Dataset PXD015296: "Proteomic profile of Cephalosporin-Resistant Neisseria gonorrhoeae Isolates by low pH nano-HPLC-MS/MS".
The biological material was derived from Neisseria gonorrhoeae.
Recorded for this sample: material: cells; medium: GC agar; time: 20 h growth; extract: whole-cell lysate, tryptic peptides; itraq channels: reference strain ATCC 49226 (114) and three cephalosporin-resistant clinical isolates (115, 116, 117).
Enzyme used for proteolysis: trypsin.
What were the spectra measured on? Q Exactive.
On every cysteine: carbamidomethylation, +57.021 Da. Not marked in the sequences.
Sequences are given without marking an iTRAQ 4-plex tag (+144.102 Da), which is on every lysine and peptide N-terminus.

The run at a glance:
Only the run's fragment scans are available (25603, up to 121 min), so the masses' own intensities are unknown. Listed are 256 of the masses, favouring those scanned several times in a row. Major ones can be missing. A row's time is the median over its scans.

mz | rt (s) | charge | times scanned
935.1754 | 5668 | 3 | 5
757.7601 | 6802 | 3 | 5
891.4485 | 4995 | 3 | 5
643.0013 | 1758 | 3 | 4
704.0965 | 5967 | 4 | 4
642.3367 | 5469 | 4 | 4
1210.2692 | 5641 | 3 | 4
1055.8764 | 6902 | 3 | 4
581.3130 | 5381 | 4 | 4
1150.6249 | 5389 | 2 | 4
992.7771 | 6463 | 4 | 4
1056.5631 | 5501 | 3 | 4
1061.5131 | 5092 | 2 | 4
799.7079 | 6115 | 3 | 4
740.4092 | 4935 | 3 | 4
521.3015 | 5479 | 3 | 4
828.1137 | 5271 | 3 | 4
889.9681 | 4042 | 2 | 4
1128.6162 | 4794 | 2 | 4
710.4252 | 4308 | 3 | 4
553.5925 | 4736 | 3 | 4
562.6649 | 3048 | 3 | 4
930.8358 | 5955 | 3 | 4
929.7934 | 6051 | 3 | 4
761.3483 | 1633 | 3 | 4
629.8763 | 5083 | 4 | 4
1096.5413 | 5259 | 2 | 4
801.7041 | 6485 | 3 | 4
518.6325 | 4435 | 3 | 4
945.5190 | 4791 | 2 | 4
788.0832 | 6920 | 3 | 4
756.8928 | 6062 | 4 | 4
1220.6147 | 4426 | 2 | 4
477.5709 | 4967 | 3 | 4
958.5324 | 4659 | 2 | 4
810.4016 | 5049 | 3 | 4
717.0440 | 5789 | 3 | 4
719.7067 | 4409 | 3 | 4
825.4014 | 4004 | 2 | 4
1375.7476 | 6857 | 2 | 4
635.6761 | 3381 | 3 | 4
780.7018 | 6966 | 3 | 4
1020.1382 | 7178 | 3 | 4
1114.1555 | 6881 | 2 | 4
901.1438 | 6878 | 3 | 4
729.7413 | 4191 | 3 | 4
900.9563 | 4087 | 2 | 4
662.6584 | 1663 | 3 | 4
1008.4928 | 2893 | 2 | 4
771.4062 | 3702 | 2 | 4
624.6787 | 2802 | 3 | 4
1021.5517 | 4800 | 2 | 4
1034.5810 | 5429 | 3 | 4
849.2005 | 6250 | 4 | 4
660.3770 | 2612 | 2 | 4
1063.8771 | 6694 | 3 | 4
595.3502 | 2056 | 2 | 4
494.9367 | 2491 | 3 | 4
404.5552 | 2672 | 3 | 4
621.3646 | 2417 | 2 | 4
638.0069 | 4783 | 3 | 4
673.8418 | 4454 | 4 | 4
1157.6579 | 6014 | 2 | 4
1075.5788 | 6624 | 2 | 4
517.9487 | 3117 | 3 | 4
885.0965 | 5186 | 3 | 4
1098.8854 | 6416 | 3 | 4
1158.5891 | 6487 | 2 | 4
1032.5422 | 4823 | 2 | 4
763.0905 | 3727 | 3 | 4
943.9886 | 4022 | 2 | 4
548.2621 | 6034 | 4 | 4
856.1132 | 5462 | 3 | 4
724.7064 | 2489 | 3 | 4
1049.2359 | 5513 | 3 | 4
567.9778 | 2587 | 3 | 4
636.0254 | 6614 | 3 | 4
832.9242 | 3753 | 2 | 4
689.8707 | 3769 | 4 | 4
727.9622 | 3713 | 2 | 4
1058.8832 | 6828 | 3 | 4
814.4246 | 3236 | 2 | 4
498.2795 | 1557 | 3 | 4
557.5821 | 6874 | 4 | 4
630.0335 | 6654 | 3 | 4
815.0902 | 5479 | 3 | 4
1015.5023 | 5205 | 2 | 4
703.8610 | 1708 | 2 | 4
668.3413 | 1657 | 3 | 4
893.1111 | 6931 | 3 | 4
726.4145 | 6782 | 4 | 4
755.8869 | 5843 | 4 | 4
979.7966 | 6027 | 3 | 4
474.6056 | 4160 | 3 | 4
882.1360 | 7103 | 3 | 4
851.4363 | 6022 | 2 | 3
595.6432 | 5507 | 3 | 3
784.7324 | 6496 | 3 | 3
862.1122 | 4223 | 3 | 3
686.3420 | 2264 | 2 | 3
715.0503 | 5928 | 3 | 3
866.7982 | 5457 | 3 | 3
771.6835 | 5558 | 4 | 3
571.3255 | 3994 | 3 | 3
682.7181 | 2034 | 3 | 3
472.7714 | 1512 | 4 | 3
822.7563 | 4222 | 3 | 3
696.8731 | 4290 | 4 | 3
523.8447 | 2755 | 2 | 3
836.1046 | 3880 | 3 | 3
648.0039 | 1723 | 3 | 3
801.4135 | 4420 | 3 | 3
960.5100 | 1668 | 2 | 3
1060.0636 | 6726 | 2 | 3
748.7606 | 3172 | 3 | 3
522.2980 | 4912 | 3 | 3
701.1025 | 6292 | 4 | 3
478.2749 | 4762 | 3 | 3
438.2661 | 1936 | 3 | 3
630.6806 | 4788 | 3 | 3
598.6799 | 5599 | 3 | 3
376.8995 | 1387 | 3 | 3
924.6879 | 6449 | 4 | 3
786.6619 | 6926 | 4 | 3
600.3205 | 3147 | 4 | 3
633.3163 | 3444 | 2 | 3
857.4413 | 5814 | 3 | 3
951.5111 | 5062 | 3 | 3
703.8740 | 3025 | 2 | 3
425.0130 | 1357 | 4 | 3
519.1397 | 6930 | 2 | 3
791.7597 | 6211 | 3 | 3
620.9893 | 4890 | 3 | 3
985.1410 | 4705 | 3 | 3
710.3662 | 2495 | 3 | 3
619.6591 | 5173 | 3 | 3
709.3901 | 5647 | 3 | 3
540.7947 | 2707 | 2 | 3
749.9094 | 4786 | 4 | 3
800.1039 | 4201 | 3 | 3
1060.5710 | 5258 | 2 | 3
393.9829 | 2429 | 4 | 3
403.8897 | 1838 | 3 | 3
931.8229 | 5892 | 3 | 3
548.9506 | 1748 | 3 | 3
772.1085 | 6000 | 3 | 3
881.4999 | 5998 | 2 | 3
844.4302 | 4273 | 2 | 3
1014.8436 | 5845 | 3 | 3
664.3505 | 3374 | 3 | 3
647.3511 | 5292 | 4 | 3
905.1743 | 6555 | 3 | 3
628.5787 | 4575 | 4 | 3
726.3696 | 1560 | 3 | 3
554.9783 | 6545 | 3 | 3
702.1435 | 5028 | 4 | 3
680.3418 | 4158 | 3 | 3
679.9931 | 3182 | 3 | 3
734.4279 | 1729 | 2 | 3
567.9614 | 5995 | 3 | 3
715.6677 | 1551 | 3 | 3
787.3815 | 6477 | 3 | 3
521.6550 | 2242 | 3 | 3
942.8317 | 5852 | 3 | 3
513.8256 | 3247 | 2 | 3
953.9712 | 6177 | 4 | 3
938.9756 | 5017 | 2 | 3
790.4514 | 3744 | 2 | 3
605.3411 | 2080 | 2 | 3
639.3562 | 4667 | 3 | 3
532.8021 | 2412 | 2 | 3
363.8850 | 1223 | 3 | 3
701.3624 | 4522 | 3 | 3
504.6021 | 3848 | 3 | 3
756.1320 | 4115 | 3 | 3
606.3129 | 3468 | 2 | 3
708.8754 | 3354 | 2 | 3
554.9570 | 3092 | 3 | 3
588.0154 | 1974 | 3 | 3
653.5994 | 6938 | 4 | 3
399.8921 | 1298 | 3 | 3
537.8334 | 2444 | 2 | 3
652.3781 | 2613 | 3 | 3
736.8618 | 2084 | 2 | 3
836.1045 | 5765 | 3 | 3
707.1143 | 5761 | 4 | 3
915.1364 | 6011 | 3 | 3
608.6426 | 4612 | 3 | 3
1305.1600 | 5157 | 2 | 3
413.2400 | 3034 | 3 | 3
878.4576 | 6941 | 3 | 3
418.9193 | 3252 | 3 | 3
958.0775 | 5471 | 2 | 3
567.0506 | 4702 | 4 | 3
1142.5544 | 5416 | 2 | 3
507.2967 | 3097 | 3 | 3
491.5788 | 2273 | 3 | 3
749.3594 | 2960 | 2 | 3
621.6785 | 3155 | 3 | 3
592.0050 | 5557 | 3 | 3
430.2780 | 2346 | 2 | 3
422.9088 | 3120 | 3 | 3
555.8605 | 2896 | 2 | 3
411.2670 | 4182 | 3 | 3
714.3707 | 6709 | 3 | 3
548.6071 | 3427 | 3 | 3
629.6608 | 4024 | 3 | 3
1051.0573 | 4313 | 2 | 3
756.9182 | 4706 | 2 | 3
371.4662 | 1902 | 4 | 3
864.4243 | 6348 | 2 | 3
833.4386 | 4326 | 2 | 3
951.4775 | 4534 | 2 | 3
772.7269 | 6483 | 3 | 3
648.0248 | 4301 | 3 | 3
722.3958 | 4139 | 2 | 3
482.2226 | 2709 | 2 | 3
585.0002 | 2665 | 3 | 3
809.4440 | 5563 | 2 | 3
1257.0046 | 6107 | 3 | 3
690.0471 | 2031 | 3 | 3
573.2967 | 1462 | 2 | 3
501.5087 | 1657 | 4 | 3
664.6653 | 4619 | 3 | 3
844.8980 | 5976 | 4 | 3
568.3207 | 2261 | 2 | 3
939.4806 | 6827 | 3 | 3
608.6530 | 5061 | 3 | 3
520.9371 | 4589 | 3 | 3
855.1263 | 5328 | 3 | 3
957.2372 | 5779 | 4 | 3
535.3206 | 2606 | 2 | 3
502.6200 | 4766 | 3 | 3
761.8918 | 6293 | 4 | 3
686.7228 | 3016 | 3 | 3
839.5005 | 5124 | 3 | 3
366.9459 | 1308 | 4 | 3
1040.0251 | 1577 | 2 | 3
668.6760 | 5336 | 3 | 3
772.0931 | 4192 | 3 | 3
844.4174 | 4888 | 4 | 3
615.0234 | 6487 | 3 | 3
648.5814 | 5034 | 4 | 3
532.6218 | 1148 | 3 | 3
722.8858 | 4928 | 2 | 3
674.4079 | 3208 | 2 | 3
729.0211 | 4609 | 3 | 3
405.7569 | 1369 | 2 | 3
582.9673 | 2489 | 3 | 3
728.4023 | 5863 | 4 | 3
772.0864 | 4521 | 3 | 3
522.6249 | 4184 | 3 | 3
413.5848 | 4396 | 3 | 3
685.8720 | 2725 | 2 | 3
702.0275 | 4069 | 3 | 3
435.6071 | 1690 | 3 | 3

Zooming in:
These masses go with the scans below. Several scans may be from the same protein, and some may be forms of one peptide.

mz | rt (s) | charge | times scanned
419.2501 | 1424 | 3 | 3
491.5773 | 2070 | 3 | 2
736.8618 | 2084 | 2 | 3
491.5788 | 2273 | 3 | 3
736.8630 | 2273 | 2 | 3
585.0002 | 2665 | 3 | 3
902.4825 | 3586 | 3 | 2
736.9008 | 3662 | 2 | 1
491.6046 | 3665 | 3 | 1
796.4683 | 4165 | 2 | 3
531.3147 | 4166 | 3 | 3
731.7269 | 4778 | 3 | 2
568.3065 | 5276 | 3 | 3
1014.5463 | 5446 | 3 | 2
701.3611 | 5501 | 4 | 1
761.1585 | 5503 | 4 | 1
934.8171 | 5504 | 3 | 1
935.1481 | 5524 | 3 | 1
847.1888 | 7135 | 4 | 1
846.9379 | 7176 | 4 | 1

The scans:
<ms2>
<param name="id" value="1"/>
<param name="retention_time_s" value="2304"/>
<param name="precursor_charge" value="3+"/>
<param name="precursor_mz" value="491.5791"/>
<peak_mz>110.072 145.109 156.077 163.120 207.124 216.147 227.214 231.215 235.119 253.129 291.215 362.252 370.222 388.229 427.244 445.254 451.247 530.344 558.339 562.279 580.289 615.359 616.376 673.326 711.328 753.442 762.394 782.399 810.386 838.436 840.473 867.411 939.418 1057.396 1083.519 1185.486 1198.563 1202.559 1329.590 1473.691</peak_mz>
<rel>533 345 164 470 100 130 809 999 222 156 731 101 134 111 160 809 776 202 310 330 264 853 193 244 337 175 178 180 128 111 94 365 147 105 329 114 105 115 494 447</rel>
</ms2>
Proposed sequence: AATGLGM(+15.99)MECK, probability 90%
Fragment annotation: y1 at 291.215, y2 at 451.247, y3 at 580.289, y4 at 711.328, b1 at 216.147, b3 at 388.229, b4 at 445.254, b5 at 558.339, b6 at 615.359, b7 at 762.394, y3-H2O at 562.279, b3-H2O at 370.222, b4-H2O at 427.244, a5 at 530.344, tag ion at 145.109

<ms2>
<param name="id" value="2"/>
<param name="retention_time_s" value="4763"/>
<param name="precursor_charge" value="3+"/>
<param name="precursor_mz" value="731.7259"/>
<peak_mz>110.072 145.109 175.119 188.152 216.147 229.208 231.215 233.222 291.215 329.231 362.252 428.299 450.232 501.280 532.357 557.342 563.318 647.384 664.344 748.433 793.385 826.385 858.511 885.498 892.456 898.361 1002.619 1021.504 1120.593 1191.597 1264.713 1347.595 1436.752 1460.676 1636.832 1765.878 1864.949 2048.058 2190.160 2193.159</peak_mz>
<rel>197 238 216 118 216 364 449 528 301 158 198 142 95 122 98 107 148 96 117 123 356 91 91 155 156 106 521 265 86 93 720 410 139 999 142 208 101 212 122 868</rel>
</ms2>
Proposed sequence: ALVEAEGN(+0.98)FDKAEEILR, probability 98%
Fragment annotation: y1 at 175.119, y9 at 1264.713, y11 at 1436.752, y13 at 1636.832, y14 at 1765.878, y15 at 1864.949, b1 at 216.147, b2 at 329.231, b3 at 428.299, b4 at 557.342, a1 at 188.152, precursor at 2193.159, tag ion at 145.109

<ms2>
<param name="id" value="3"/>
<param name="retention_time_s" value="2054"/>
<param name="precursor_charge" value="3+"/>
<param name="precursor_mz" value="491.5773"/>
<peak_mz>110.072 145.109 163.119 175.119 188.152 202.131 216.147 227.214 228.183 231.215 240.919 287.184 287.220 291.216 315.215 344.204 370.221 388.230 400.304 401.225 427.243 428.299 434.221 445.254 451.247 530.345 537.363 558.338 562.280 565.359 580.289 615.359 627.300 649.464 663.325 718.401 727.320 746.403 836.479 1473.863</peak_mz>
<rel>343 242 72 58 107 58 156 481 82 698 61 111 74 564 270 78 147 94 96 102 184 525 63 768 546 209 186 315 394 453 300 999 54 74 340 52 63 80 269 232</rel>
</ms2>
The same precursor as scan 1, but 4 min earlier. A modification may sit on another residue here, which would move the fragments between the two sites. Shared peaks include that scan's b1, b3, b4, b5, b6, y1, y2 and y3.
Proposed sequence: AATGLGMM(+15.99)ECK, probability 98%
Fragment annotation: y1 at 291.216, y2 at 451.247, y3 at 580.289, y4 at 727.320, b1 at 216.147, b2 at 287.184, b3 at 388.230, b4 at 445.254, b5 at 558.338, b6 at 615.359, b7 at 746.403, y2-NH3 at 434.221, y3-H2O at 562.280, y4-CH4SO at 663.325, b3-H2O at 370.221, b4-H2O at 427.243, a1 at 188.152, a5 at 530.345, a7 at 718.401, tag ion at 145.109

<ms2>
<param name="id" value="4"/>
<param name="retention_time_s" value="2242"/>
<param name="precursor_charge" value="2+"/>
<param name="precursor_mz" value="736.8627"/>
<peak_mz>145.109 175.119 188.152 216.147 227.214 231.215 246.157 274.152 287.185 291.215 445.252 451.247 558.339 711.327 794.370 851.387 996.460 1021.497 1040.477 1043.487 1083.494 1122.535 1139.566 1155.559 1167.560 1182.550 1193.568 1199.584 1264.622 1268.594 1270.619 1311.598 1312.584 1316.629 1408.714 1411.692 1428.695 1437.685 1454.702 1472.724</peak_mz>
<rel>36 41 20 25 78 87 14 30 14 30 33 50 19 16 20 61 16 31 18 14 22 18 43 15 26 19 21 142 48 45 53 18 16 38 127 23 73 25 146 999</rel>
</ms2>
Same neutral mass as scan 3, in a different charge state, but 3 min later. A modification may sit on another residue here, which would move the fragments between the two sites. The peaks in common include scan 3's b1, b2, b4, b5, y1 and y2.
Proposed sequence: AATGLGM(+15.99)MECK, probability 85%
Fragment annotation: y1 at 291.215, y2 at 451.247, y4 at 711.327, b1 at 216.147, b2 at 287.185, b4 at 445.252, b5 at 558.339, y5-CH4SO at 794.370, y6-CH4SO at 851.387, y8-CH4SO at 1021.497, a1 at 188.152, precursor at 1472.724, tag ion at 145.109

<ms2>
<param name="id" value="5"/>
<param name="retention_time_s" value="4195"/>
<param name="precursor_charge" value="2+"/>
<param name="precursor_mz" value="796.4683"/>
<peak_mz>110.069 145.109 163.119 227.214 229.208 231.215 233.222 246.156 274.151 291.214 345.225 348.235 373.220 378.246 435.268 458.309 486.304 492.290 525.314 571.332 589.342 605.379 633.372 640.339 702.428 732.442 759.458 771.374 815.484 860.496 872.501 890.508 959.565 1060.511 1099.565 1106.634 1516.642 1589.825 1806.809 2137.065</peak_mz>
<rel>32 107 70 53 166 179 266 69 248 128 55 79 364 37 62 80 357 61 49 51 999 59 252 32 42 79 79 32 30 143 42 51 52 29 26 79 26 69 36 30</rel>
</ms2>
Proposed sequence: EVIFVTGIPGSGK, probability 99%
Fragment annotation: y1 at 291.214, y2 at 348.235, y3 at 435.268, y4 at 492.290, y5 at 589.342, y6 at 702.428, y8 at 860.496, y9 at 959.565, y10 at 1106.634, b1 at 274.151, b2 at 373.220, b3 at 486.304, b4 at 633.372, b5 at 732.442, b7 at 890.508, y5-H2O at 571.332, b6-H2O at 815.484, b7-H2O at 872.501, a1 at 246.156, a2 at 345.225, a3 at 458.309, a4 at 605.379, tag ion at 145.109

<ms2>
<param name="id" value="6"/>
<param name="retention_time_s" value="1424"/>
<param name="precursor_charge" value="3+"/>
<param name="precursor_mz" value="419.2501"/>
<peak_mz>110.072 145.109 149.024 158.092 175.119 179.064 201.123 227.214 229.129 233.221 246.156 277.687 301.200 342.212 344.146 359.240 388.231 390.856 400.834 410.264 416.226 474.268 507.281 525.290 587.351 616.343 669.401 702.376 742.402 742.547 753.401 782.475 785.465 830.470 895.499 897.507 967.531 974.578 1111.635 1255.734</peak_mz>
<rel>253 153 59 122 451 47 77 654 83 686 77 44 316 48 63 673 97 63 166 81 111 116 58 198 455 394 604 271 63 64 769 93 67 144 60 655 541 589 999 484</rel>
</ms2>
Proposed sequence: HKDLDIAR, probability 99%
Fragment annotation: y1 at 175.119, y2 at 246.156, y3 at 359.240, y4 at 474.268, y5 at 587.351, y6 at 702.376, y7 at 974.578, b2^2+ at 277.687, b4 at 782.475, b5 at 897.507, y1-NH3 at 158.092, y2-NH3 at 229.129, y3-NH3 at 342.212, precursor at 1255.734, int. DLD at 344.146, int. KD at 388.231, int. KDLD at 616.343, imm H at 110.072, tag ion at 145.109

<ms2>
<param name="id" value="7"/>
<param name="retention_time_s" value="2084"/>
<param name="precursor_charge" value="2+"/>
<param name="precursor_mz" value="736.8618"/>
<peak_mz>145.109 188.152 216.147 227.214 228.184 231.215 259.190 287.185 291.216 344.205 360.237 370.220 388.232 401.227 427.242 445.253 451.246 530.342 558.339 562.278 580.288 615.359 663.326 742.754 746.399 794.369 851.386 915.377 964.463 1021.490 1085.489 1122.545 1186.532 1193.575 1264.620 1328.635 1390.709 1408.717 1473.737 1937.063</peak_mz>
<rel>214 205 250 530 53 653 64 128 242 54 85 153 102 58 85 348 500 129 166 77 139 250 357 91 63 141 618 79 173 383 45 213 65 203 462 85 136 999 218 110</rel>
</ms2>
The same neutral mass as scan 3, in a different charge state and at about the same time. Recurring here: scan 3's b3, b4, b5, b6, b7, y1, y2 and y3.
Proposed sequence: AATGLGMM(+15.99)ECK, probability 95%
Fragment annotation: y1 at 291.216, y2 at 451.246, y3 at 580.288, y8 at 1085.489, y9 at 1186.532, b1 at 216.147, b2 at 287.185, b3 at 388.232, b4 at 445.253, b5 at 558.339, b6 at 615.359, b7 at 746.399, y3-H2O at 562.278, y4-CH4SO at 663.326, y5-CH4SO at 794.369, y6-CH4SO at 851.386, y8-CH4SO at 1021.490, y9-CH4SO at 1122.545, y10-CH4SO at 1193.575, b3-H2O at 370.220, b4-H2O at 427.242, a1 at 188.152, a2 at 259.190, a3 at 360.237, a5 at 530.342, tag ion at 145.109

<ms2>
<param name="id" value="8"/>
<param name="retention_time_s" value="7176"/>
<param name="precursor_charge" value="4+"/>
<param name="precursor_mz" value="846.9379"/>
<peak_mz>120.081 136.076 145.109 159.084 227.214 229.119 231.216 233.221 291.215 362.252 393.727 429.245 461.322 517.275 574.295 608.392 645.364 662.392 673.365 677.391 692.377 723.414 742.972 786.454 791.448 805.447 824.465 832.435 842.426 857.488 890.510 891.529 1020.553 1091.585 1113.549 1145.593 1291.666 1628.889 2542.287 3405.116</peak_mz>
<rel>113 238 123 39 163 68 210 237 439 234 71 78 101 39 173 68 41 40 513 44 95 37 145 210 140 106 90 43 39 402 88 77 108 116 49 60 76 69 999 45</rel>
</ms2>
Proposed sequence: TAAEGVLAYAIN(+0.98)GNVGALVEVNCETDFVAK, probability 60% / TAAEGVLAYAINGNVGALVEVN(+0.98)CETDFVAK, probability 10% / TAAEGVLAYAINGN(+0.98)VGALVEVNCETDFVAK, probability 10% / TAAEGVLAYAINGNVGALVEVNCETDFVAK as its M+1 isotope, probability 10%
Deamidation and a 13C precursor both add about 1 Da.
Fragment annotation for the leading candidate: y1 at 291.215, y2 at 362.252, y3 at 461.322, y4 at 608.392, y5 at 723.414, y6 at 824.465, y8 at 1113.549, b4 at 517.275, b5 at 574.295, b6 at 673.365, b7 at 786.454, b8 at 857.488, b9 at 1020.553, b10 at 1091.585, precursor-H2O^4+ at 842.426, int. IN(+0.98) at 229.119, imm F at 120.081, imm Y at 136.076, tag ion at 145.109

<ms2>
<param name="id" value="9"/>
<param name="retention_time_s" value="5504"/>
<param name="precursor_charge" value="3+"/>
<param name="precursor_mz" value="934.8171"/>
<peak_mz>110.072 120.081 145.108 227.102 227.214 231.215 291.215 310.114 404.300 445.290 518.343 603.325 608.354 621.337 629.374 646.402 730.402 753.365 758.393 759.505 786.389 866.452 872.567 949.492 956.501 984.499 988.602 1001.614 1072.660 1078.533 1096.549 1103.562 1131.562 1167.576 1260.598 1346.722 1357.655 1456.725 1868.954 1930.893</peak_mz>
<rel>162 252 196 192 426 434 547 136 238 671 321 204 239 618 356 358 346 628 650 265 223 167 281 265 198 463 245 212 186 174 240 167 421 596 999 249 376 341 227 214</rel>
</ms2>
Proposed sequence: FLSEHPEFEPVNCAELLQNLK, probability 99%
Fragment annotation: y1 at 291.215, y2 at 404.300, y3 at 518.343, y4 at 646.402, y6 at 872.567, y7 at 1001.614, y8 at 1072.660, y10 at 1346.722, b4 at 621.337, b5 at 758.393, b7 at 984.499, b8 at 1131.562, b9 at 1260.598, b10 at 1357.655, b11 at 1456.725, b15 at 1930.893, y4-NH3 at 629.374, b4-H2O at 603.325, a5 at 730.402, a7 at 956.501, a8 at 1103.562, int. PE at 227.102, imm H at 110.072, imm F at 120.081, tag ion at 145.108

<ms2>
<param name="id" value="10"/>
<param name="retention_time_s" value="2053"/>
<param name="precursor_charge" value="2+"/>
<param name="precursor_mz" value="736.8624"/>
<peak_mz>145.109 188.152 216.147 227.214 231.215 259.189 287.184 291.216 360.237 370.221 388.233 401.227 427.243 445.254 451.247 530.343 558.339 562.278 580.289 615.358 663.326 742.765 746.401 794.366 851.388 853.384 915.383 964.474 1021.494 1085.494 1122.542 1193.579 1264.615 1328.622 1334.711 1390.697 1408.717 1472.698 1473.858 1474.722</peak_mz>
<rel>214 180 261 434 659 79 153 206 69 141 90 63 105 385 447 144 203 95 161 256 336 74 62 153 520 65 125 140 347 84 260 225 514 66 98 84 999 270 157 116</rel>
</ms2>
The same neutral mass as scan 3, in a different charge state and at about the same time. Recurring here: scan 3's b3, b4, b5, b6, b7, y1, y2 and y3.
Proposed sequence: AATGLGMM(+15.99)ECK, probability 95%
Fragment annotation: y1 at 291.216, y2 at 451.247, y3 at 580.289, y6 at 915.383, y8 at 1085.494, b1 at 216.147, b2 at 287.184, b3 at 388.233, b4 at 445.254, b5 at 558.339, b6 at 615.358, b7 at 746.401, y3-H2O at 562.278, y4-CH4SO at 663.326, y5-CH4SO at 794.366, y6-CH4SO at 851.388, y7-CH4SO at 964.474, y8-CH4SO at 1021.494, y9-CH4SO at 1122.542, y10-CH4SO at 1193.579, b3-H2O at 370.221, b4-H2O at 427.243, a1 at 188.152, a2 at 259.189, a3 at 360.237, a5 at 530.343, tag ion at 145.109

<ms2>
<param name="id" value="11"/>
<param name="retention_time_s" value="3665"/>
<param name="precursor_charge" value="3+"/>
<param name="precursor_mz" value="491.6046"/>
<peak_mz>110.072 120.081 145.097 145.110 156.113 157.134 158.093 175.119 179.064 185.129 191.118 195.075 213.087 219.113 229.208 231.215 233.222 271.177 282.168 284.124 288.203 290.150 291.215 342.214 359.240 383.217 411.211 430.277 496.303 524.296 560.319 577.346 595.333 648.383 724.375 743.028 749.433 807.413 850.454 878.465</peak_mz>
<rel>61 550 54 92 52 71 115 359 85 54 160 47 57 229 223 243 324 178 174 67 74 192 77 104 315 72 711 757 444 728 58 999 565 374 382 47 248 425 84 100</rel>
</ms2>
Proposed sequence: HEIAETAFAALR, probability 99%
Fragment annotation: y1 at 175.119, y2 at 288.203, y3 at 359.240, y4 at 430.277, y5 at 577.346, y6 at 648.383, y7 at 749.433, y8 at 878.465, b1 at 282.168, b2 at 411.211, b3 at 524.296, b4 at 595.333, b5 at 724.375, y1-NH3 at 158.093, y2-NH3 at 271.177, y3-NH3 at 342.214, y5-NH3 at 560.319, b6-H2O at 807.413, a2 at 383.217, a3 at 496.303, int. IA-CO at 157.134, int. IA at 185.129, int. AF-CO at 191.118, int. AF at 219.113, int. AFA at 290.150, imm H at 110.072, imm F at 120.081, tag ion at 145.110

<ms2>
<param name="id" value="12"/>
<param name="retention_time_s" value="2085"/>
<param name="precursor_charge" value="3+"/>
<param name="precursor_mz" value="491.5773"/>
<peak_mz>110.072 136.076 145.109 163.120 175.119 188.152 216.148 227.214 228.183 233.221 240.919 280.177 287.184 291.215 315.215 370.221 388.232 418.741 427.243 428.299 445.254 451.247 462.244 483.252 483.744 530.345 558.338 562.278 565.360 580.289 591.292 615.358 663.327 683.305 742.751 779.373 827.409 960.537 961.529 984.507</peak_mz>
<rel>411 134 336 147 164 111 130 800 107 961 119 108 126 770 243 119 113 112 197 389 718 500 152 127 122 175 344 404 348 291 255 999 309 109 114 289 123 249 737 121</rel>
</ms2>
Same precursor as scan 3. Recurring here: that scan's b2, b3, b4, b5, b6, y1, y2 and y3.
Proposed sequence: AATGLGMM(+15.99)ECK, probability 70% / AATGLGM(+15.99)MECK, probability 30%
The fragments leave the site open.
Fragment annotation for the leading candidate: y1 at 291.215, y2 at 451.247, y3 at 580.289, b1 at 216.148, b2 at 287.184, b3 at 388.232, b4 at 445.254, b5 at 558.338, b6 at 615.358, y3-H2O at 562.278, y4-CH4SO at 663.327, b3-H2O at 370.221, b4-H2O at 427.243, a1 at 188.152, a5 at 530.345, tag ion at 145.109

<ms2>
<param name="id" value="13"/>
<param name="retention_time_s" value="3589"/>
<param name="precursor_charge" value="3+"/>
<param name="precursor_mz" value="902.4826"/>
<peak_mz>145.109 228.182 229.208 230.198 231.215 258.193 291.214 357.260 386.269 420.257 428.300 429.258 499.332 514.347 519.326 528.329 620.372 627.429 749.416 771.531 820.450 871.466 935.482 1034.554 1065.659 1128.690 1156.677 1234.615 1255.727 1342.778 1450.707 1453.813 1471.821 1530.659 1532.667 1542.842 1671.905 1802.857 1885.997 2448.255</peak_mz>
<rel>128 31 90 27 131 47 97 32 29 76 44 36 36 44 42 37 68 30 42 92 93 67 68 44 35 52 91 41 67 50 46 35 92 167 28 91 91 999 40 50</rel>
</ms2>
Proposed sequence: IVAAKPQCVSEAEVDAETVEK, probability 99%
Fragment annotation: y1 at 291.214, y2 at 420.257, y3 at 519.326, y4 at 620.372, y5 at 749.416, y6 at 820.450, y7 at 935.482, y8 at 1034.554, y10 at 1234.615, y12 at 1450.707, y20 at 2448.255, b1 at 258.193, b2 at 357.260, b3 at 428.300, b4 at 499.332, b5 at 771.531, b5^2+ at 386.269, b8 at 1156.677, b9 at 1255.727, b10 at 1342.778, b11 at 1471.821, b12 at 1542.842, b13 at 1671.905, b15 at 1885.997, b11-H2O at 1453.813, a1 at 230.198, int. VAAK at 514.347, tag ion at 145.109

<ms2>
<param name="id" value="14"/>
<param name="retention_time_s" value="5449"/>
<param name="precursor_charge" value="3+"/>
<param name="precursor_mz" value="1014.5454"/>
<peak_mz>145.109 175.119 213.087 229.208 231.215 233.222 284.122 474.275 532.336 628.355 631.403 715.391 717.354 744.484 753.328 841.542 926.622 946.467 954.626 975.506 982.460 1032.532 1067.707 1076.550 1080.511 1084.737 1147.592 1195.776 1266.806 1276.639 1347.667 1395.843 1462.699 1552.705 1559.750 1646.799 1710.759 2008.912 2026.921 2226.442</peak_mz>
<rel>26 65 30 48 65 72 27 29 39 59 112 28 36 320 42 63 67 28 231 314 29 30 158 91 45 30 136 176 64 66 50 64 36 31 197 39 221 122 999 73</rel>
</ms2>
Proposed sequence: DKVLPLLQAESPDAEATPYSPWGIR, probability 99%
Fragment annotation: y1 at 175.119, y5 at 628.355, y6 at 715.391, y8 at 975.506, y9 at 1076.550, y10 at 1147.592, y11 at 1276.639, y12 at 1347.667, y13 at 1462.699, y14 at 1559.750, y15 at 1646.799, b2 at 532.336, b3 at 631.403, b4 at 744.484, b5 at 841.542, b6 at 954.626, b7 at 1067.707, b8 at 1195.776, b9 at 1266.806, b10 at 1395.843, int. PD at 213.087, int. PDA at 284.122, tag ion at 145.109

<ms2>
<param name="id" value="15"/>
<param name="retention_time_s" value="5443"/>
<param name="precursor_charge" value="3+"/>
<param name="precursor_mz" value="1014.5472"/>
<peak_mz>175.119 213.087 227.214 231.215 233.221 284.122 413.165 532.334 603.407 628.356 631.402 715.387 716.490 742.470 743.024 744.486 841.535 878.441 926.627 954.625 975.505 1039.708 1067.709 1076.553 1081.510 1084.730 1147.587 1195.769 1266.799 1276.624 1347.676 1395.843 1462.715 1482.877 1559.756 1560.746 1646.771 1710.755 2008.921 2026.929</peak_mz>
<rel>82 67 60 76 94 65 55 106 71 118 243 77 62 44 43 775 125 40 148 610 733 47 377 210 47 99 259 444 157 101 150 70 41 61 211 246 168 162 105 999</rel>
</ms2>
Same precursor as scan 14 and at about the same time. Shared peaks include scan 14's y8, y9, y10, y11, y12, y13, y14 and y15.
Proposed sequence: DKVLPLLQAESPDAEATPYSPWGIR, probability 99%
Fragment annotation: y1 at 175.119, y5 at 628.356, y6 at 715.387, y7 at 878.441, y8 at 975.505, y9 at 1076.553, y10 at 1147.587, y11 at 1276.624, y12 at 1347.676, y13 at 1462.715, y14 at 1559.756, y15 at 1646.771, b2 at 532.334, b3 at 631.402, b4 at 744.486, b5 at 841.535, b6 at 954.625, b7 at 1067.709, b8 at 1195.769, b9 at 1266.799, b10 at 1395.843, b11 at 1482.877, a3 at 603.407, a4 at 716.490, a6 at 926.627, a7 at 1039.708, int. PD at 213.087, int. PDA at 284.122, int. PDAE at 413.165

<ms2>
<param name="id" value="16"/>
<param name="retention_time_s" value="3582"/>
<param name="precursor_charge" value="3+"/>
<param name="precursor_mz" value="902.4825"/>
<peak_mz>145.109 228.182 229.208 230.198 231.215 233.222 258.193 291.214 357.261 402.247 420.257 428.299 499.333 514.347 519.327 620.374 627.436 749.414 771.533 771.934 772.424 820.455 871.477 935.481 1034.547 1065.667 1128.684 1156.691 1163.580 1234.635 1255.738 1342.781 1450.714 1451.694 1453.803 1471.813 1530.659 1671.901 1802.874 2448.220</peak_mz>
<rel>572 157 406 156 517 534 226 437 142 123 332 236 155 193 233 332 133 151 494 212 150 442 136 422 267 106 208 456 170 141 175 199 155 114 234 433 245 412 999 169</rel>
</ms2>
The same precursor as scan 13 and at about the same time. Recurring here: scan 13's y4, y5, y6, y7, y8, y10, y12 and y20.
Proposed sequence: IVAAKPQCVSEAEVDAETVEK, probability 99%
Fragment annotation: y1 at 291.214, y2 at 420.257, y3 at 519.327, y4 at 620.374, y5 at 749.414, y6 at 820.455, y7 at 935.481, y8 at 1034.547, y9 at 1163.580, y10 at 1234.635, y12 at 1450.714, y20 at 2448.220, b1 at 258.193, b2 at 357.261, b3 at 428.299, b4 at 499.333, b5 at 771.533, b8 at 1156.691, b9 at 1255.738, b10 at 1342.781, b11 at 1471.813, b12^2+ at 771.934, b13 at 1671.901, y2-H2O at 402.247, b11-H2O at 1453.803, a1 at 230.198, a8 at 1128.684, int. VAAK at 514.347, tag ion at 145.109

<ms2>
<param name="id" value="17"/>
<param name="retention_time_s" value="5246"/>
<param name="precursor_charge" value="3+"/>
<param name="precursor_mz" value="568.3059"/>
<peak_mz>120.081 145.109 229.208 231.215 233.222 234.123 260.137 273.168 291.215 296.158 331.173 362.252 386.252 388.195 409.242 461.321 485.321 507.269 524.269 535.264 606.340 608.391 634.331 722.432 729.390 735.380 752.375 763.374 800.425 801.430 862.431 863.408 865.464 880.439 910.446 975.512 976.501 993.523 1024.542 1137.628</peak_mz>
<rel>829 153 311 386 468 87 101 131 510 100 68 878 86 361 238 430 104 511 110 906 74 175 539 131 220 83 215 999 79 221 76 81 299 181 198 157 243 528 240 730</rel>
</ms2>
Proposed sequence: DAGFVEFANFVAK, probability 99%
Fragment annotation: y1 at 291.215, y2 at 362.252, y3 at 461.321, y4 at 608.391, y5 at 722.432, b1 at 260.137, b2 at 331.173, b3 at 388.195, b4 at 535.264, b5 at 634.331, b6 at 763.374, b7 at 910.446, a4 at 507.269, a5 at 606.340, a6 at 735.380, imm F at 120.081, tag ion at 145.109

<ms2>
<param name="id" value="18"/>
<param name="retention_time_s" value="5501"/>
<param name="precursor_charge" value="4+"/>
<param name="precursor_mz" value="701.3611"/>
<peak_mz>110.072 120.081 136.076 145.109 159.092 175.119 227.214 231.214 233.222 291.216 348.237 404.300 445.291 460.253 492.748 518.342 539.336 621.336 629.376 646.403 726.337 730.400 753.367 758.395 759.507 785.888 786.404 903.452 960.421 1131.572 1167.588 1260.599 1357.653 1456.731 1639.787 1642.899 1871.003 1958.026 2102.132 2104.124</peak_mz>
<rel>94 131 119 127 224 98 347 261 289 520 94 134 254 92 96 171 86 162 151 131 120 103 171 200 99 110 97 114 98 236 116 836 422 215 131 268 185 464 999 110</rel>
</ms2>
The same neutral mass as scan 9, at another charge and at about the same time. The peaks in common include that scan's b8, b9, b10, b11, y1, y2, y3 and y4.
Proposed sequence: FLSEHPEFEPVNCAELLQNLK, probability 90%
Fragment annotation: y1 at 291.216, y2 at 404.300, y3 at 518.342, y4 at 646.403, b4 at 621.336, b5 at 758.395, b7^2+ at 492.748, b8 at 1131.572, b9 at 1260.599, b10 at 1357.653, b11 at 1456.731, b12^2+ at 785.888, y4-NH3 at 629.376, a5 at 730.400, imm H at 110.072, imm F at 120.081, tag ion at 145.109

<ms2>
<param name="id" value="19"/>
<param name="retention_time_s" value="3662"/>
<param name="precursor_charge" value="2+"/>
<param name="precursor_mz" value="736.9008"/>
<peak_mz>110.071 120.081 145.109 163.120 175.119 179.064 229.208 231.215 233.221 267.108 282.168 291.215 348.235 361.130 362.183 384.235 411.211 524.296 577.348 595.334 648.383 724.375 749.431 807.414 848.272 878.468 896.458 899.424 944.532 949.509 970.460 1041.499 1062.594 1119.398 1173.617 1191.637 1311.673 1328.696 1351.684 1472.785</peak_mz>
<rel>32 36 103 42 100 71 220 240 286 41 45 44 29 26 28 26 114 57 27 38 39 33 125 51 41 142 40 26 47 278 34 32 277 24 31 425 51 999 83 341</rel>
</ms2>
Same neutral mass as scan 11, at another charge and at about the same time. Recurring here: that scan's b3, b4, b5, y1, y5, y6, y7 and y8.
Proposed sequence: HEIAETAFAALR, probability 99%
Fragment annotation: y1 at 175.119, y5 at 577.348, y6 at 648.383, y7 at 749.431, y8 at 878.468, y9 at 949.509, y10 at 1062.594, y11 at 1191.637, b1 at 282.168, b2 at 411.211, b3 at 524.296, b4 at 595.334, b5 at 724.375, b7 at 896.458, y11-H2O at 1173.617, b6-H2O at 807.414, imm H at 110.071, imm F at 120.081, tag ion at 145.109

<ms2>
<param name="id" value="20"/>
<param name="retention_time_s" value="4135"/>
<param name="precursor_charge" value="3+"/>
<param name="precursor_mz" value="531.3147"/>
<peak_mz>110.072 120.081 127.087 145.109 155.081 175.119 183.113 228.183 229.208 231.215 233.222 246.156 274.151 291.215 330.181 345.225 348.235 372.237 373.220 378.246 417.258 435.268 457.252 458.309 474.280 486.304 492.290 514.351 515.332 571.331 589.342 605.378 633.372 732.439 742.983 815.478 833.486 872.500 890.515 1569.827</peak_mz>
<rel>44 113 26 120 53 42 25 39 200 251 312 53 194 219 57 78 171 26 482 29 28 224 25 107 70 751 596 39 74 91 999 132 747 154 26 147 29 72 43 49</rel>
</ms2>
The same neutral mass as scan 5, at another charge. Shared peaks include that scan's b4, b5, b7, y1, y2, y3, y4 and y5.
Proposed sequence: EVIFVTGIPGSGK, probability 99%
Fragment annotation: y1 at 291.215, y2 at 348.235, y3 at 435.268, y4 at 492.290, y5 at 589.342, b1 at 274.151, b2 at 373.220, b3 at 486.304, b4 at 633.372, b5 at 732.439, b6 at 833.486, b7 at 890.515, y3-H2O at 417.258, y4-H2O at 474.280, y5-H2O at 571.331, b6-H2O at 815.478, b7-H2O at 872.500, a1 at 246.156, a2 at 345.225, a3 at 458.309, a4 at 605.378, int. PG-CO at 127.087, int. PG at 155.081, imm F at 120.081, tag ion at 145.109

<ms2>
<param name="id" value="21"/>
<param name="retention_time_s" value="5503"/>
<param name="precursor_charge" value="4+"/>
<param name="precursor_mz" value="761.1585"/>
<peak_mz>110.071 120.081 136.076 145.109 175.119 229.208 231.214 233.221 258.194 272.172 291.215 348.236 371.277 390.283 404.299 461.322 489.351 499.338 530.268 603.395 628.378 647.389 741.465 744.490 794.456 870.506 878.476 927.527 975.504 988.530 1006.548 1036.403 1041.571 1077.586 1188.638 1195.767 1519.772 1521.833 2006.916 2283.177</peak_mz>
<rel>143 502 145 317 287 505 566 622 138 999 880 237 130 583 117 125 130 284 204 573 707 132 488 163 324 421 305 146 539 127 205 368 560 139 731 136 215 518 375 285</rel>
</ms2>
Same neutral mass as scan 14, in a different charge state. The peaks in common include scan 14's b4, b8, y1 and y8.
Proposed sequence: DKVLPLLQAESPDAEATPYSPWGIR, probability 60%
Fragment annotation: y1 at 175.119, y8 at 975.504, b4 at 744.490, b8 at 1195.767, y9-NH3^2+ at 530.268, imm Y at 136.076, tag ion at 145.109
Apparently also in the isolation window: CDVASDDEINQVFADLGK, charge 3, m/z 762.04; its peaks: y1 at 291.215, y2 at 348.236, y3 at 461.322, y5 at 647.389, y6 at 794.456, b8 at 1036.403

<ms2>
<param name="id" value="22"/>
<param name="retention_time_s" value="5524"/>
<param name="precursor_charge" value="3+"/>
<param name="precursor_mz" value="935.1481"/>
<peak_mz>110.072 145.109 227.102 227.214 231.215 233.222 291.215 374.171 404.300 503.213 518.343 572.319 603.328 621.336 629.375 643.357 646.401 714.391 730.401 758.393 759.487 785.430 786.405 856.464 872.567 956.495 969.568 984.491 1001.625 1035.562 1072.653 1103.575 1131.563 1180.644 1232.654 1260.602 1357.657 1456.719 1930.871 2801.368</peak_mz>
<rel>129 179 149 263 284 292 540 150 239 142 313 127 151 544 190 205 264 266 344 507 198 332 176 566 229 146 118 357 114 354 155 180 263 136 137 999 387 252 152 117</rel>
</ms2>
Proposed sequence: FLSEHPEFEPVNCAELLQNLK as its M+1 isotope, probability 95%
Fragment annotation: y1 at 291.215, y2 at 404.300, y3 at 518.343, y4 at 646.401, y5 at 759.487, y6 at 872.567, y7 at 1001.625, y8 at 1072.653, b4 at 621.336, b5 at 758.393, b7 at 984.491, b8 at 1131.563, b9 at 1260.602, b10 at 1357.657, b11 at 1456.719, b15 at 1930.871, y4-NH3 at 629.375, y11-H2O^2+ at 714.391, b4-H2O at 603.328, a5 at 730.401, a7 at 956.495, int. PE at 227.102, int. PEF at 374.171, int. PEFE at 503.213, imm H at 110.072, tag ion at 145.109

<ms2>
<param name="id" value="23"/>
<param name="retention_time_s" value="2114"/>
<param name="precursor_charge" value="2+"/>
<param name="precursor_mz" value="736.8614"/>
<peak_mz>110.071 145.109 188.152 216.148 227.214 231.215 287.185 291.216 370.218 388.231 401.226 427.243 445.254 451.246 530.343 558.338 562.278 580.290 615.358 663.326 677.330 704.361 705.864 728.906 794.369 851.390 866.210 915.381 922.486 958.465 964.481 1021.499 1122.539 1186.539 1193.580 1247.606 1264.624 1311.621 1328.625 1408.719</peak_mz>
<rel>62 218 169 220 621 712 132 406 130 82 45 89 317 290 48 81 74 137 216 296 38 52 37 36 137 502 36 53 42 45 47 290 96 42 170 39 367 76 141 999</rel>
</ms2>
Same precursor as scan 7. Shared peaks include that scan's b3, b4, b5, b6, y1, y2, y3 and y9.
Proposed sequence: AATGLGMM(+15.99)ECK, probability 60% / AATGLGM(+15.99)MECK, probability 40%
The fragments leave the site open.
Fragment annotation for the leading candidate: y1 at 291.216, y2 at 451.246, y3 at 580.290, y6 at 915.381, y9 at 1186.539, b1 at 216.148, b2 at 287.185, b3 at 388.231, b4 at 445.254, b5 at 558.338, b6 at 615.358, y3-H2O at 562.278, y4-CH4SO at 663.326, y5-CH4SO at 794.369, y6-CH4SO at 851.390, y8-CH4SO at 1021.499, y9-CH4SO at 1122.539, y10-CH4SO at 1193.580, b3-H2O at 370.218, b4-H2O at 427.243, a1 at 188.152, a5 at 530.343, tag ion at 145.109

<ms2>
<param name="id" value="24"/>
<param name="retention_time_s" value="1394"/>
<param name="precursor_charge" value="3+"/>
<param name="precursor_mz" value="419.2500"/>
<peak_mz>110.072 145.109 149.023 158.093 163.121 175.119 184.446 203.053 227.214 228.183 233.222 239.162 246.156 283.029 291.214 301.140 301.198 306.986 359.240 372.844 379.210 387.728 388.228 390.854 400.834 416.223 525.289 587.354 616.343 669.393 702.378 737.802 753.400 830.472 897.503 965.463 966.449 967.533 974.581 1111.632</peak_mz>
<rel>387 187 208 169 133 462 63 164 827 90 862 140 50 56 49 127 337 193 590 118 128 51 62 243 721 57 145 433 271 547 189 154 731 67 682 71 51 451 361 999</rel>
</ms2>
Same precursor as scan 6. Recurring here: scan 6's b5, y1, y2, y3, y5, y6 and y7.
Proposed sequence: HKDLDIAR, probability 99%
Fragment annotation: y1 at 175.119, y2 at 246.156, y3 at 359.240, y5 at 587.354, y6 at 702.378, y7 at 974.581, b3 at 669.393, b5 at 897.503, y1-NH3 at 158.093, int. KDLD at 616.343, imm H at 110.072, tag ion at 145.109

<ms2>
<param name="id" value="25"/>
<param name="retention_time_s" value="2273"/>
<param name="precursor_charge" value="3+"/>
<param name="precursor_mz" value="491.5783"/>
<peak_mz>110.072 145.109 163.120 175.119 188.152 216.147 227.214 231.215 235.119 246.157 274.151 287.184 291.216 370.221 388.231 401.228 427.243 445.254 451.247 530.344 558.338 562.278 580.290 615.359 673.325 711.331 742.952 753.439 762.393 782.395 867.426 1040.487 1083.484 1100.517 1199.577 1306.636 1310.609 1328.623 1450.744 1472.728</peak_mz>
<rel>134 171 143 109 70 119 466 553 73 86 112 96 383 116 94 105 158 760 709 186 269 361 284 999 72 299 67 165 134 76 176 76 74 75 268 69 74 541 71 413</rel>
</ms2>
The same neutral mass as scan 4, at another charge. Shared peaks include scan 4's b1, b2, b4, b5, y1, y2 and y4.
Proposed sequence: AATGLGM(+15.99)MECK, probability 99%
Fragment annotation: y1 at 291.216, y2 at 451.247, y3 at 580.290, y4 at 711.331, b1 at 216.147, b2 at 287.184, b3 at 388.231, b4 at 445.254, b5 at 558.338, b6 at 615.359, b7 at 762.393, y3-H2O at 562.278, b3-H2O at 370.221, b4-H2O at 427.243, a1 at 188.152, a5 at 530.344, precursor at 1472.728, tag ion at 145.109

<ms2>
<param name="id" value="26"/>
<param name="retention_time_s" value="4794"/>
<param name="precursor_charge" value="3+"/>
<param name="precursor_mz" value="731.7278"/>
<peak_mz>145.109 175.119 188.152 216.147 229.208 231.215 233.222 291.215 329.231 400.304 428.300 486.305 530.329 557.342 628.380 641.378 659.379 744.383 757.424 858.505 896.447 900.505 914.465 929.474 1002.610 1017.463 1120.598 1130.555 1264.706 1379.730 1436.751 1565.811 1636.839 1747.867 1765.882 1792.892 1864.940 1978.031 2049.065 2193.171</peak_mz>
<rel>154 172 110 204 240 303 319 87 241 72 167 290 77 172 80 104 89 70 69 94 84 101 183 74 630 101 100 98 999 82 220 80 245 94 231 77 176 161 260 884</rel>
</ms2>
Same precursor as scan 2. Shared peaks include scan 2's b3, b4, y1, y9, y11, y13, y14 and y15.
Proposed sequence: ALVEAEGN(+0.98)FDKAEEILR, probability 99%
Fragment annotation: y1 at 175.119, y4 at 530.329, y5 at 659.379, y7 at 1002.610, y9 at 1264.706, y10 at 1379.730, y11 at 1436.751, y12 at 1565.811, y13 at 1636.839, y14 at 1765.882, y15 at 1864.940, y16 at 1978.031, b1 at 216.147, b2 at 329.231, b3 at 428.300, b4 at 557.342, b5 at 628.380, b6 at 757.424, b8 at 929.474, b14 at 1792.892, y14-H2O at 1747.867, a1 at 188.152, a3 at 400.304, precursor at 2193.171, tag ion at 145.109

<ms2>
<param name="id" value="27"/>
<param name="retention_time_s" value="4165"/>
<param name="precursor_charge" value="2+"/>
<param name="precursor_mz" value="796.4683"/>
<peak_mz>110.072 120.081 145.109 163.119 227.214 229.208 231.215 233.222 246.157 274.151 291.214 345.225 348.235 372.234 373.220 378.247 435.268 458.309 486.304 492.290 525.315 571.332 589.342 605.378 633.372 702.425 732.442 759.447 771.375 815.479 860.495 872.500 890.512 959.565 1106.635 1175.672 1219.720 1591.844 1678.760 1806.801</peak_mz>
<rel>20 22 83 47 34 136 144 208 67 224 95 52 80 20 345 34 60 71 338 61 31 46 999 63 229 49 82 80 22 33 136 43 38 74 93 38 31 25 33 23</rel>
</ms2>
Same precursor as scan 5. The peaks in common include scan 5's y2, y3, y4, y5, y6, y8, y9 and y10.
Proposed sequence: EVIFVTGIPGSGK, probability 99%
Fragment annotation: y1 at 291.214, y2 at 348.235, y3 at 435.268, y4 at 492.290, y5 at 589.342, y6 at 702.425, y7 at 759.447, y8 at 860.495, y9 at 959.565, y10 at 1106.635, y11 at 1219.720, b1 at 274.151, b2 at 373.220, b3 at 486.304, b4 at 633.372, b5 at 732.442, b7 at 890.512, y5-H2O at 571.332, b6-H2O at 815.479, b7-H2O at 872.500, a1 at 246.157, a2 at 345.225, a3 at 458.309, a4 at 605.378, imm F at 120.081, tag ion at 145.109

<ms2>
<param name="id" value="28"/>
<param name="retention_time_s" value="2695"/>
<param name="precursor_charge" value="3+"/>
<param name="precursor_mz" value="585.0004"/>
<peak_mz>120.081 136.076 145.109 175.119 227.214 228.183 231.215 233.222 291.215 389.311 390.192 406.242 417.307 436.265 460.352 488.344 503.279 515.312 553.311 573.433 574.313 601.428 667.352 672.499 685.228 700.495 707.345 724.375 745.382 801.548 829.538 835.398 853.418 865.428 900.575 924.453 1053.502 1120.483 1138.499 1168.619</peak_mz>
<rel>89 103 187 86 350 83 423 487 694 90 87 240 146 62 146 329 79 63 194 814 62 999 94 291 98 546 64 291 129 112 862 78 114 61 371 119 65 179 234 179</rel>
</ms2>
Proposed sequence: KALVEAEGNFDK, probability 99%
Fragment annotation: y1 at 291.215, y2 at 406.242, y3 at 553.311, y4 at 667.352, y5 at 724.375, y6 at 853.418, y7 at 924.453, y8 at 1053.502, b1 at 417.307, b2 at 488.344, b3 at 601.428, b4 at 700.495, b5 at 829.538, b6 at 900.575, b7^2+ at 515.312, y5-NH3 at 707.345, a1 at 389.311, a2 at 460.352, a3 at 573.433, a4 at 672.499, a5 at 801.548, imm F at 120.081, tag ion at 145.109

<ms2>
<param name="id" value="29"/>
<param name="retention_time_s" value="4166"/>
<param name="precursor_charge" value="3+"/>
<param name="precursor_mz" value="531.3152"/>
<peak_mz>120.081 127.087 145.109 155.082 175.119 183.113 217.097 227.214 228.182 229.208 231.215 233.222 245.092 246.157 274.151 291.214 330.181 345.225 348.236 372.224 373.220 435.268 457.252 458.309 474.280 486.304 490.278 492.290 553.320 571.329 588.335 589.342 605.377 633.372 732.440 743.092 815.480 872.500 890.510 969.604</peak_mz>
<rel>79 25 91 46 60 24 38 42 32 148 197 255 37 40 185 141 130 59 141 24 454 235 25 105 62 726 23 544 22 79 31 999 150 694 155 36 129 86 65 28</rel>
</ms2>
Same precursor as scan 20. Shared peaks include scan 20's b4, b5, b7, y1, y2, y3, y4 and y5.
Proposed sequence: EVIFVTGIPGSGK, probability 99%
Fragment annotation: y1 at 291.214, y2 at 348.236, y3 at 435.268, y4 at 492.290, y5 at 589.342, b1 at 274.151, b2 at 373.220, b3 at 486.304, b4 at 633.372, b5 at 732.440, b7 at 890.510, y4-H2O at 474.280, y5-H2O at 571.329, b6-H2O at 815.480, b7-H2O at 872.500, a1 at 246.157, a2 at 345.225, a3 at 458.309, a4 at 605.377, int. PG-CO at 127.087, int. PG at 155.082, imm F at 120.081, tag ion at 145.109

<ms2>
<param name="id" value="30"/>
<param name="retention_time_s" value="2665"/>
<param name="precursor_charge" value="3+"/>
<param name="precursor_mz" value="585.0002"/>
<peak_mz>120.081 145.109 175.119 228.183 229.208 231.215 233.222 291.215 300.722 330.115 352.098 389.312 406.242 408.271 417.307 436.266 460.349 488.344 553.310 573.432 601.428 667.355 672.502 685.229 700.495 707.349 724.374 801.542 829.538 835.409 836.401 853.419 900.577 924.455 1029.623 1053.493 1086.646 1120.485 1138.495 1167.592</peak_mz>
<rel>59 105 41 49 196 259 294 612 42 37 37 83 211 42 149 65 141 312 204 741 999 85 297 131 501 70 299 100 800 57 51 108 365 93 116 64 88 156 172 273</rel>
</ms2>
Same precursor as scan 28. Shared peaks include that scan's y1, y2, y3, y4, y5, y6, y7 and y8.
Proposed sequence: KALVEAEGNFDK, probability 99%
Fragment annotation: y1 at 291.215, y2 at 406.242, y3 at 553.310, y4 at 667.355, y5 at 724.374, y6 at 853.419, y7 at 924.455, y8 at 1053.493, b1 at 417.307, b2 at 488.344, b3 at 601.428, b4 at 700.495, b5 at 829.538, b6 at 900.577, b7 at 1029.623, b8 at 1086.646, y5-NH3 at 707.349, y6-H2O at 835.409, a1 at 389.312, a2 at 460.349, a3 at 573.432, a4 at 672.502, a5 at 801.542, imm F at 120.081, tag ion at 145.109

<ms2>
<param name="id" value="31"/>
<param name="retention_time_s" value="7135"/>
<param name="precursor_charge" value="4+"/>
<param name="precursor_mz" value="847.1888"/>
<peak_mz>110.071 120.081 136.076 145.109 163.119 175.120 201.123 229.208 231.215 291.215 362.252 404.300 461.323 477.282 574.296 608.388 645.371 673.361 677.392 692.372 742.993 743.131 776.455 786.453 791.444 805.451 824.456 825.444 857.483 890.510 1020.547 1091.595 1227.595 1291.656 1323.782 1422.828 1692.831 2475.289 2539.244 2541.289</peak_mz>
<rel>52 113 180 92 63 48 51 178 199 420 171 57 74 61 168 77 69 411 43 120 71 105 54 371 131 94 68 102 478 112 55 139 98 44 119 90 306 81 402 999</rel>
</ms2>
Proposed sequence: TAAEGVLAYAIN(+0.98)GNVGALVEVNCETDFVAK as its M+1 isotope, probability 60% / TAAEGVLAYAINGNVGALVEVNCETDFVAK as its M+2 isotope, probability 10% / TAAEGVLAYAINGN(+0.98)VGALVEVNCETDFVAK as its M+1 isotope, probability 10%
Deamidation and a 13C precursor both add about 1 Da.
Fragment annotation for the leading candidate: y1 at 291.215, y2 at 362.252, y3 at 461.323, y4 at 608.388, y6 at 824.456, y9 at 1227.595, b5 at 574.296, b6 at 673.361, b7 at 786.453, b8 at 857.483, b9 at 1020.547, b10 at 1091.595, a6 at 645.371, imm F at 120.081, imm Y at 136.076, tag ion at 145.109

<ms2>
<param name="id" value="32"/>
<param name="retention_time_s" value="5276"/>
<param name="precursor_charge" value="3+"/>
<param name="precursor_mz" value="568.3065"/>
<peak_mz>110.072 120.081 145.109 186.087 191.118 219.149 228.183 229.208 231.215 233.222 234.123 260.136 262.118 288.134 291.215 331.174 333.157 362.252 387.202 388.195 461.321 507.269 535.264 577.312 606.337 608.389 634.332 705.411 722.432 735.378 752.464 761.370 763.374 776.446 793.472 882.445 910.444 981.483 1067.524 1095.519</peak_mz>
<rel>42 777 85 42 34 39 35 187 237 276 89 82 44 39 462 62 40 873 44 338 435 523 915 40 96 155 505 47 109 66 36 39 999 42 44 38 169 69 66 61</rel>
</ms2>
Same precursor as scan 17. Recurring here: scan 17's b5, b6, b7, y1, y2, y3, y4 and y5.
Proposed sequence: DAGFVEFANFVAK, probability 99%
Fragment annotation: y1 at 291.215, y2 at 362.252, y3 at 461.321, y4 at 608.389, y5 at 722.432, y6 at 793.472, b1 at 260.136, b2 at 331.174, b3 at 388.195, b4 at 535.264, b5 at 634.332, b6 at 763.374, b7 at 910.444, b8 at 981.483, b9 at 1095.519, y5-NH3 at 705.411, y6-NH3 at 776.446, a4 at 507.269, a5 at 606.337, a6 at 735.378, a7 at 882.445, a9 at 1067.524, int. AN at 186.087, int. NF-CO at 234.123, int. NF at 262.118, int. FAN at 333.157, imm F at 120.081, tag ion at 145.109

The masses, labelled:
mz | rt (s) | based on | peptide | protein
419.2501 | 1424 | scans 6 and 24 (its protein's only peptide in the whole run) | HKDLDIAR | HEAT repeat domain-containing protein (A0A1D3IN56) (rests on one peptide)
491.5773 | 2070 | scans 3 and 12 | AATGLGMM(+15.99)ECK | tsf
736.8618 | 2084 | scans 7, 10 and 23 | AATGLGMM(+15.99)ECK | tsf
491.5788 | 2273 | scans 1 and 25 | AATGLGM(+15.99)MECK | tsf
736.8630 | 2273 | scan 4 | AATGLGM(+15.99)MECK | tsf
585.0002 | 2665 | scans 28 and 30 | KALVEAEGNFDK | tsf
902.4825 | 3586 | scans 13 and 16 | IVAAKPQCVSEAEVDAETVEK | tsf
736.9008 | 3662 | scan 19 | HEIAETAFAALR | RsmB/NOP family class I SAM-dependent RNA methyltransferase (A0A1D3H0M7)
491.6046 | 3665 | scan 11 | HEIAETAFAALR | RsmB/NOP family class I SAM-dependent RNA methyltransferase (A0A1D3H0M7)
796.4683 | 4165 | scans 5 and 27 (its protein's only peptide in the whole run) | EVIFVTGIPGSGK | Zeta_1 toxin (D5K9G7) (rests on one peptide)
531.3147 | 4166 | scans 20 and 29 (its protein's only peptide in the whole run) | EVIFVTGIPGSGK | Zeta_1 toxin (D5K9G7) (rests on one peptide)
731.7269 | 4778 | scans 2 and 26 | ALVEAEGN(+0.98)FDKAEEILR | tsf
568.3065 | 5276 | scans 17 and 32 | DAGFVEFANFVAK | tsf
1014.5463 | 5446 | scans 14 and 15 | DKVLPLLQAESPDAEATPYSPWGIR | RsmB/NOP family class I SAM-dependent RNA methyltransferase (A0A1D3H0M7)
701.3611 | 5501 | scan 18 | FLSEHPEFEPVNCAELLQNLK | RsmB/NOP family class I SAM-dependent RNA methyltransferase (A0A1D3H0M7)
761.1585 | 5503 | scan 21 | DKVLPLLQAESPDAEATPYSPWGIR (uncertain) | RsmB/NOP family class I SAM-dependent RNA methyltransferase (A0A1D3H0M7), if the peptide is right
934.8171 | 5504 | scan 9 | FLSEHPEFEPVNCAELLQNLK | RsmB/NOP family class I SAM-dependent RNA methyltransferase (A0A1D3H0M7)
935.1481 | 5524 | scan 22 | FLSEHPEFEPVNCAELLQNLK as its M+1 isotope | RsmB/NOP family class I SAM-dependent RNA methyltransferase (A0A1D3H0M7)
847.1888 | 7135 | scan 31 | TAAEGVLAYAIN(+0.98)GNVGALVEVNCETDFVAK as its M+1 isotope (uncertain) | tsf
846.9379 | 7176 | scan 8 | TAAEGVLAYAIN(+0.98)GNVGALVEVNCETDFVAK (uncertain) | tsf

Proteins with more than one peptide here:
- Scans 1, 2, 3, 4, 7, 8, 10, 12, 13, 16, 17, 23, 25, 26, 28, 30, 31 and 32: 6 peptides of Elongation factor Ts (tsf, Q5F5F4). These scans cover residues 14-42, 56-98 and 175-195 of its 284 residues.
- Scans 9, 11, 14, 15, 18, 19 and 22: 3 peptides of RsmB/NOP family class I SAM-dependent RNA methyltransferase (rsmB_2, A0A1D3H0M7). These scans cover residues 43-54, 163-187 and 369-389 of its 418 residues. Scan 21 may belong here too.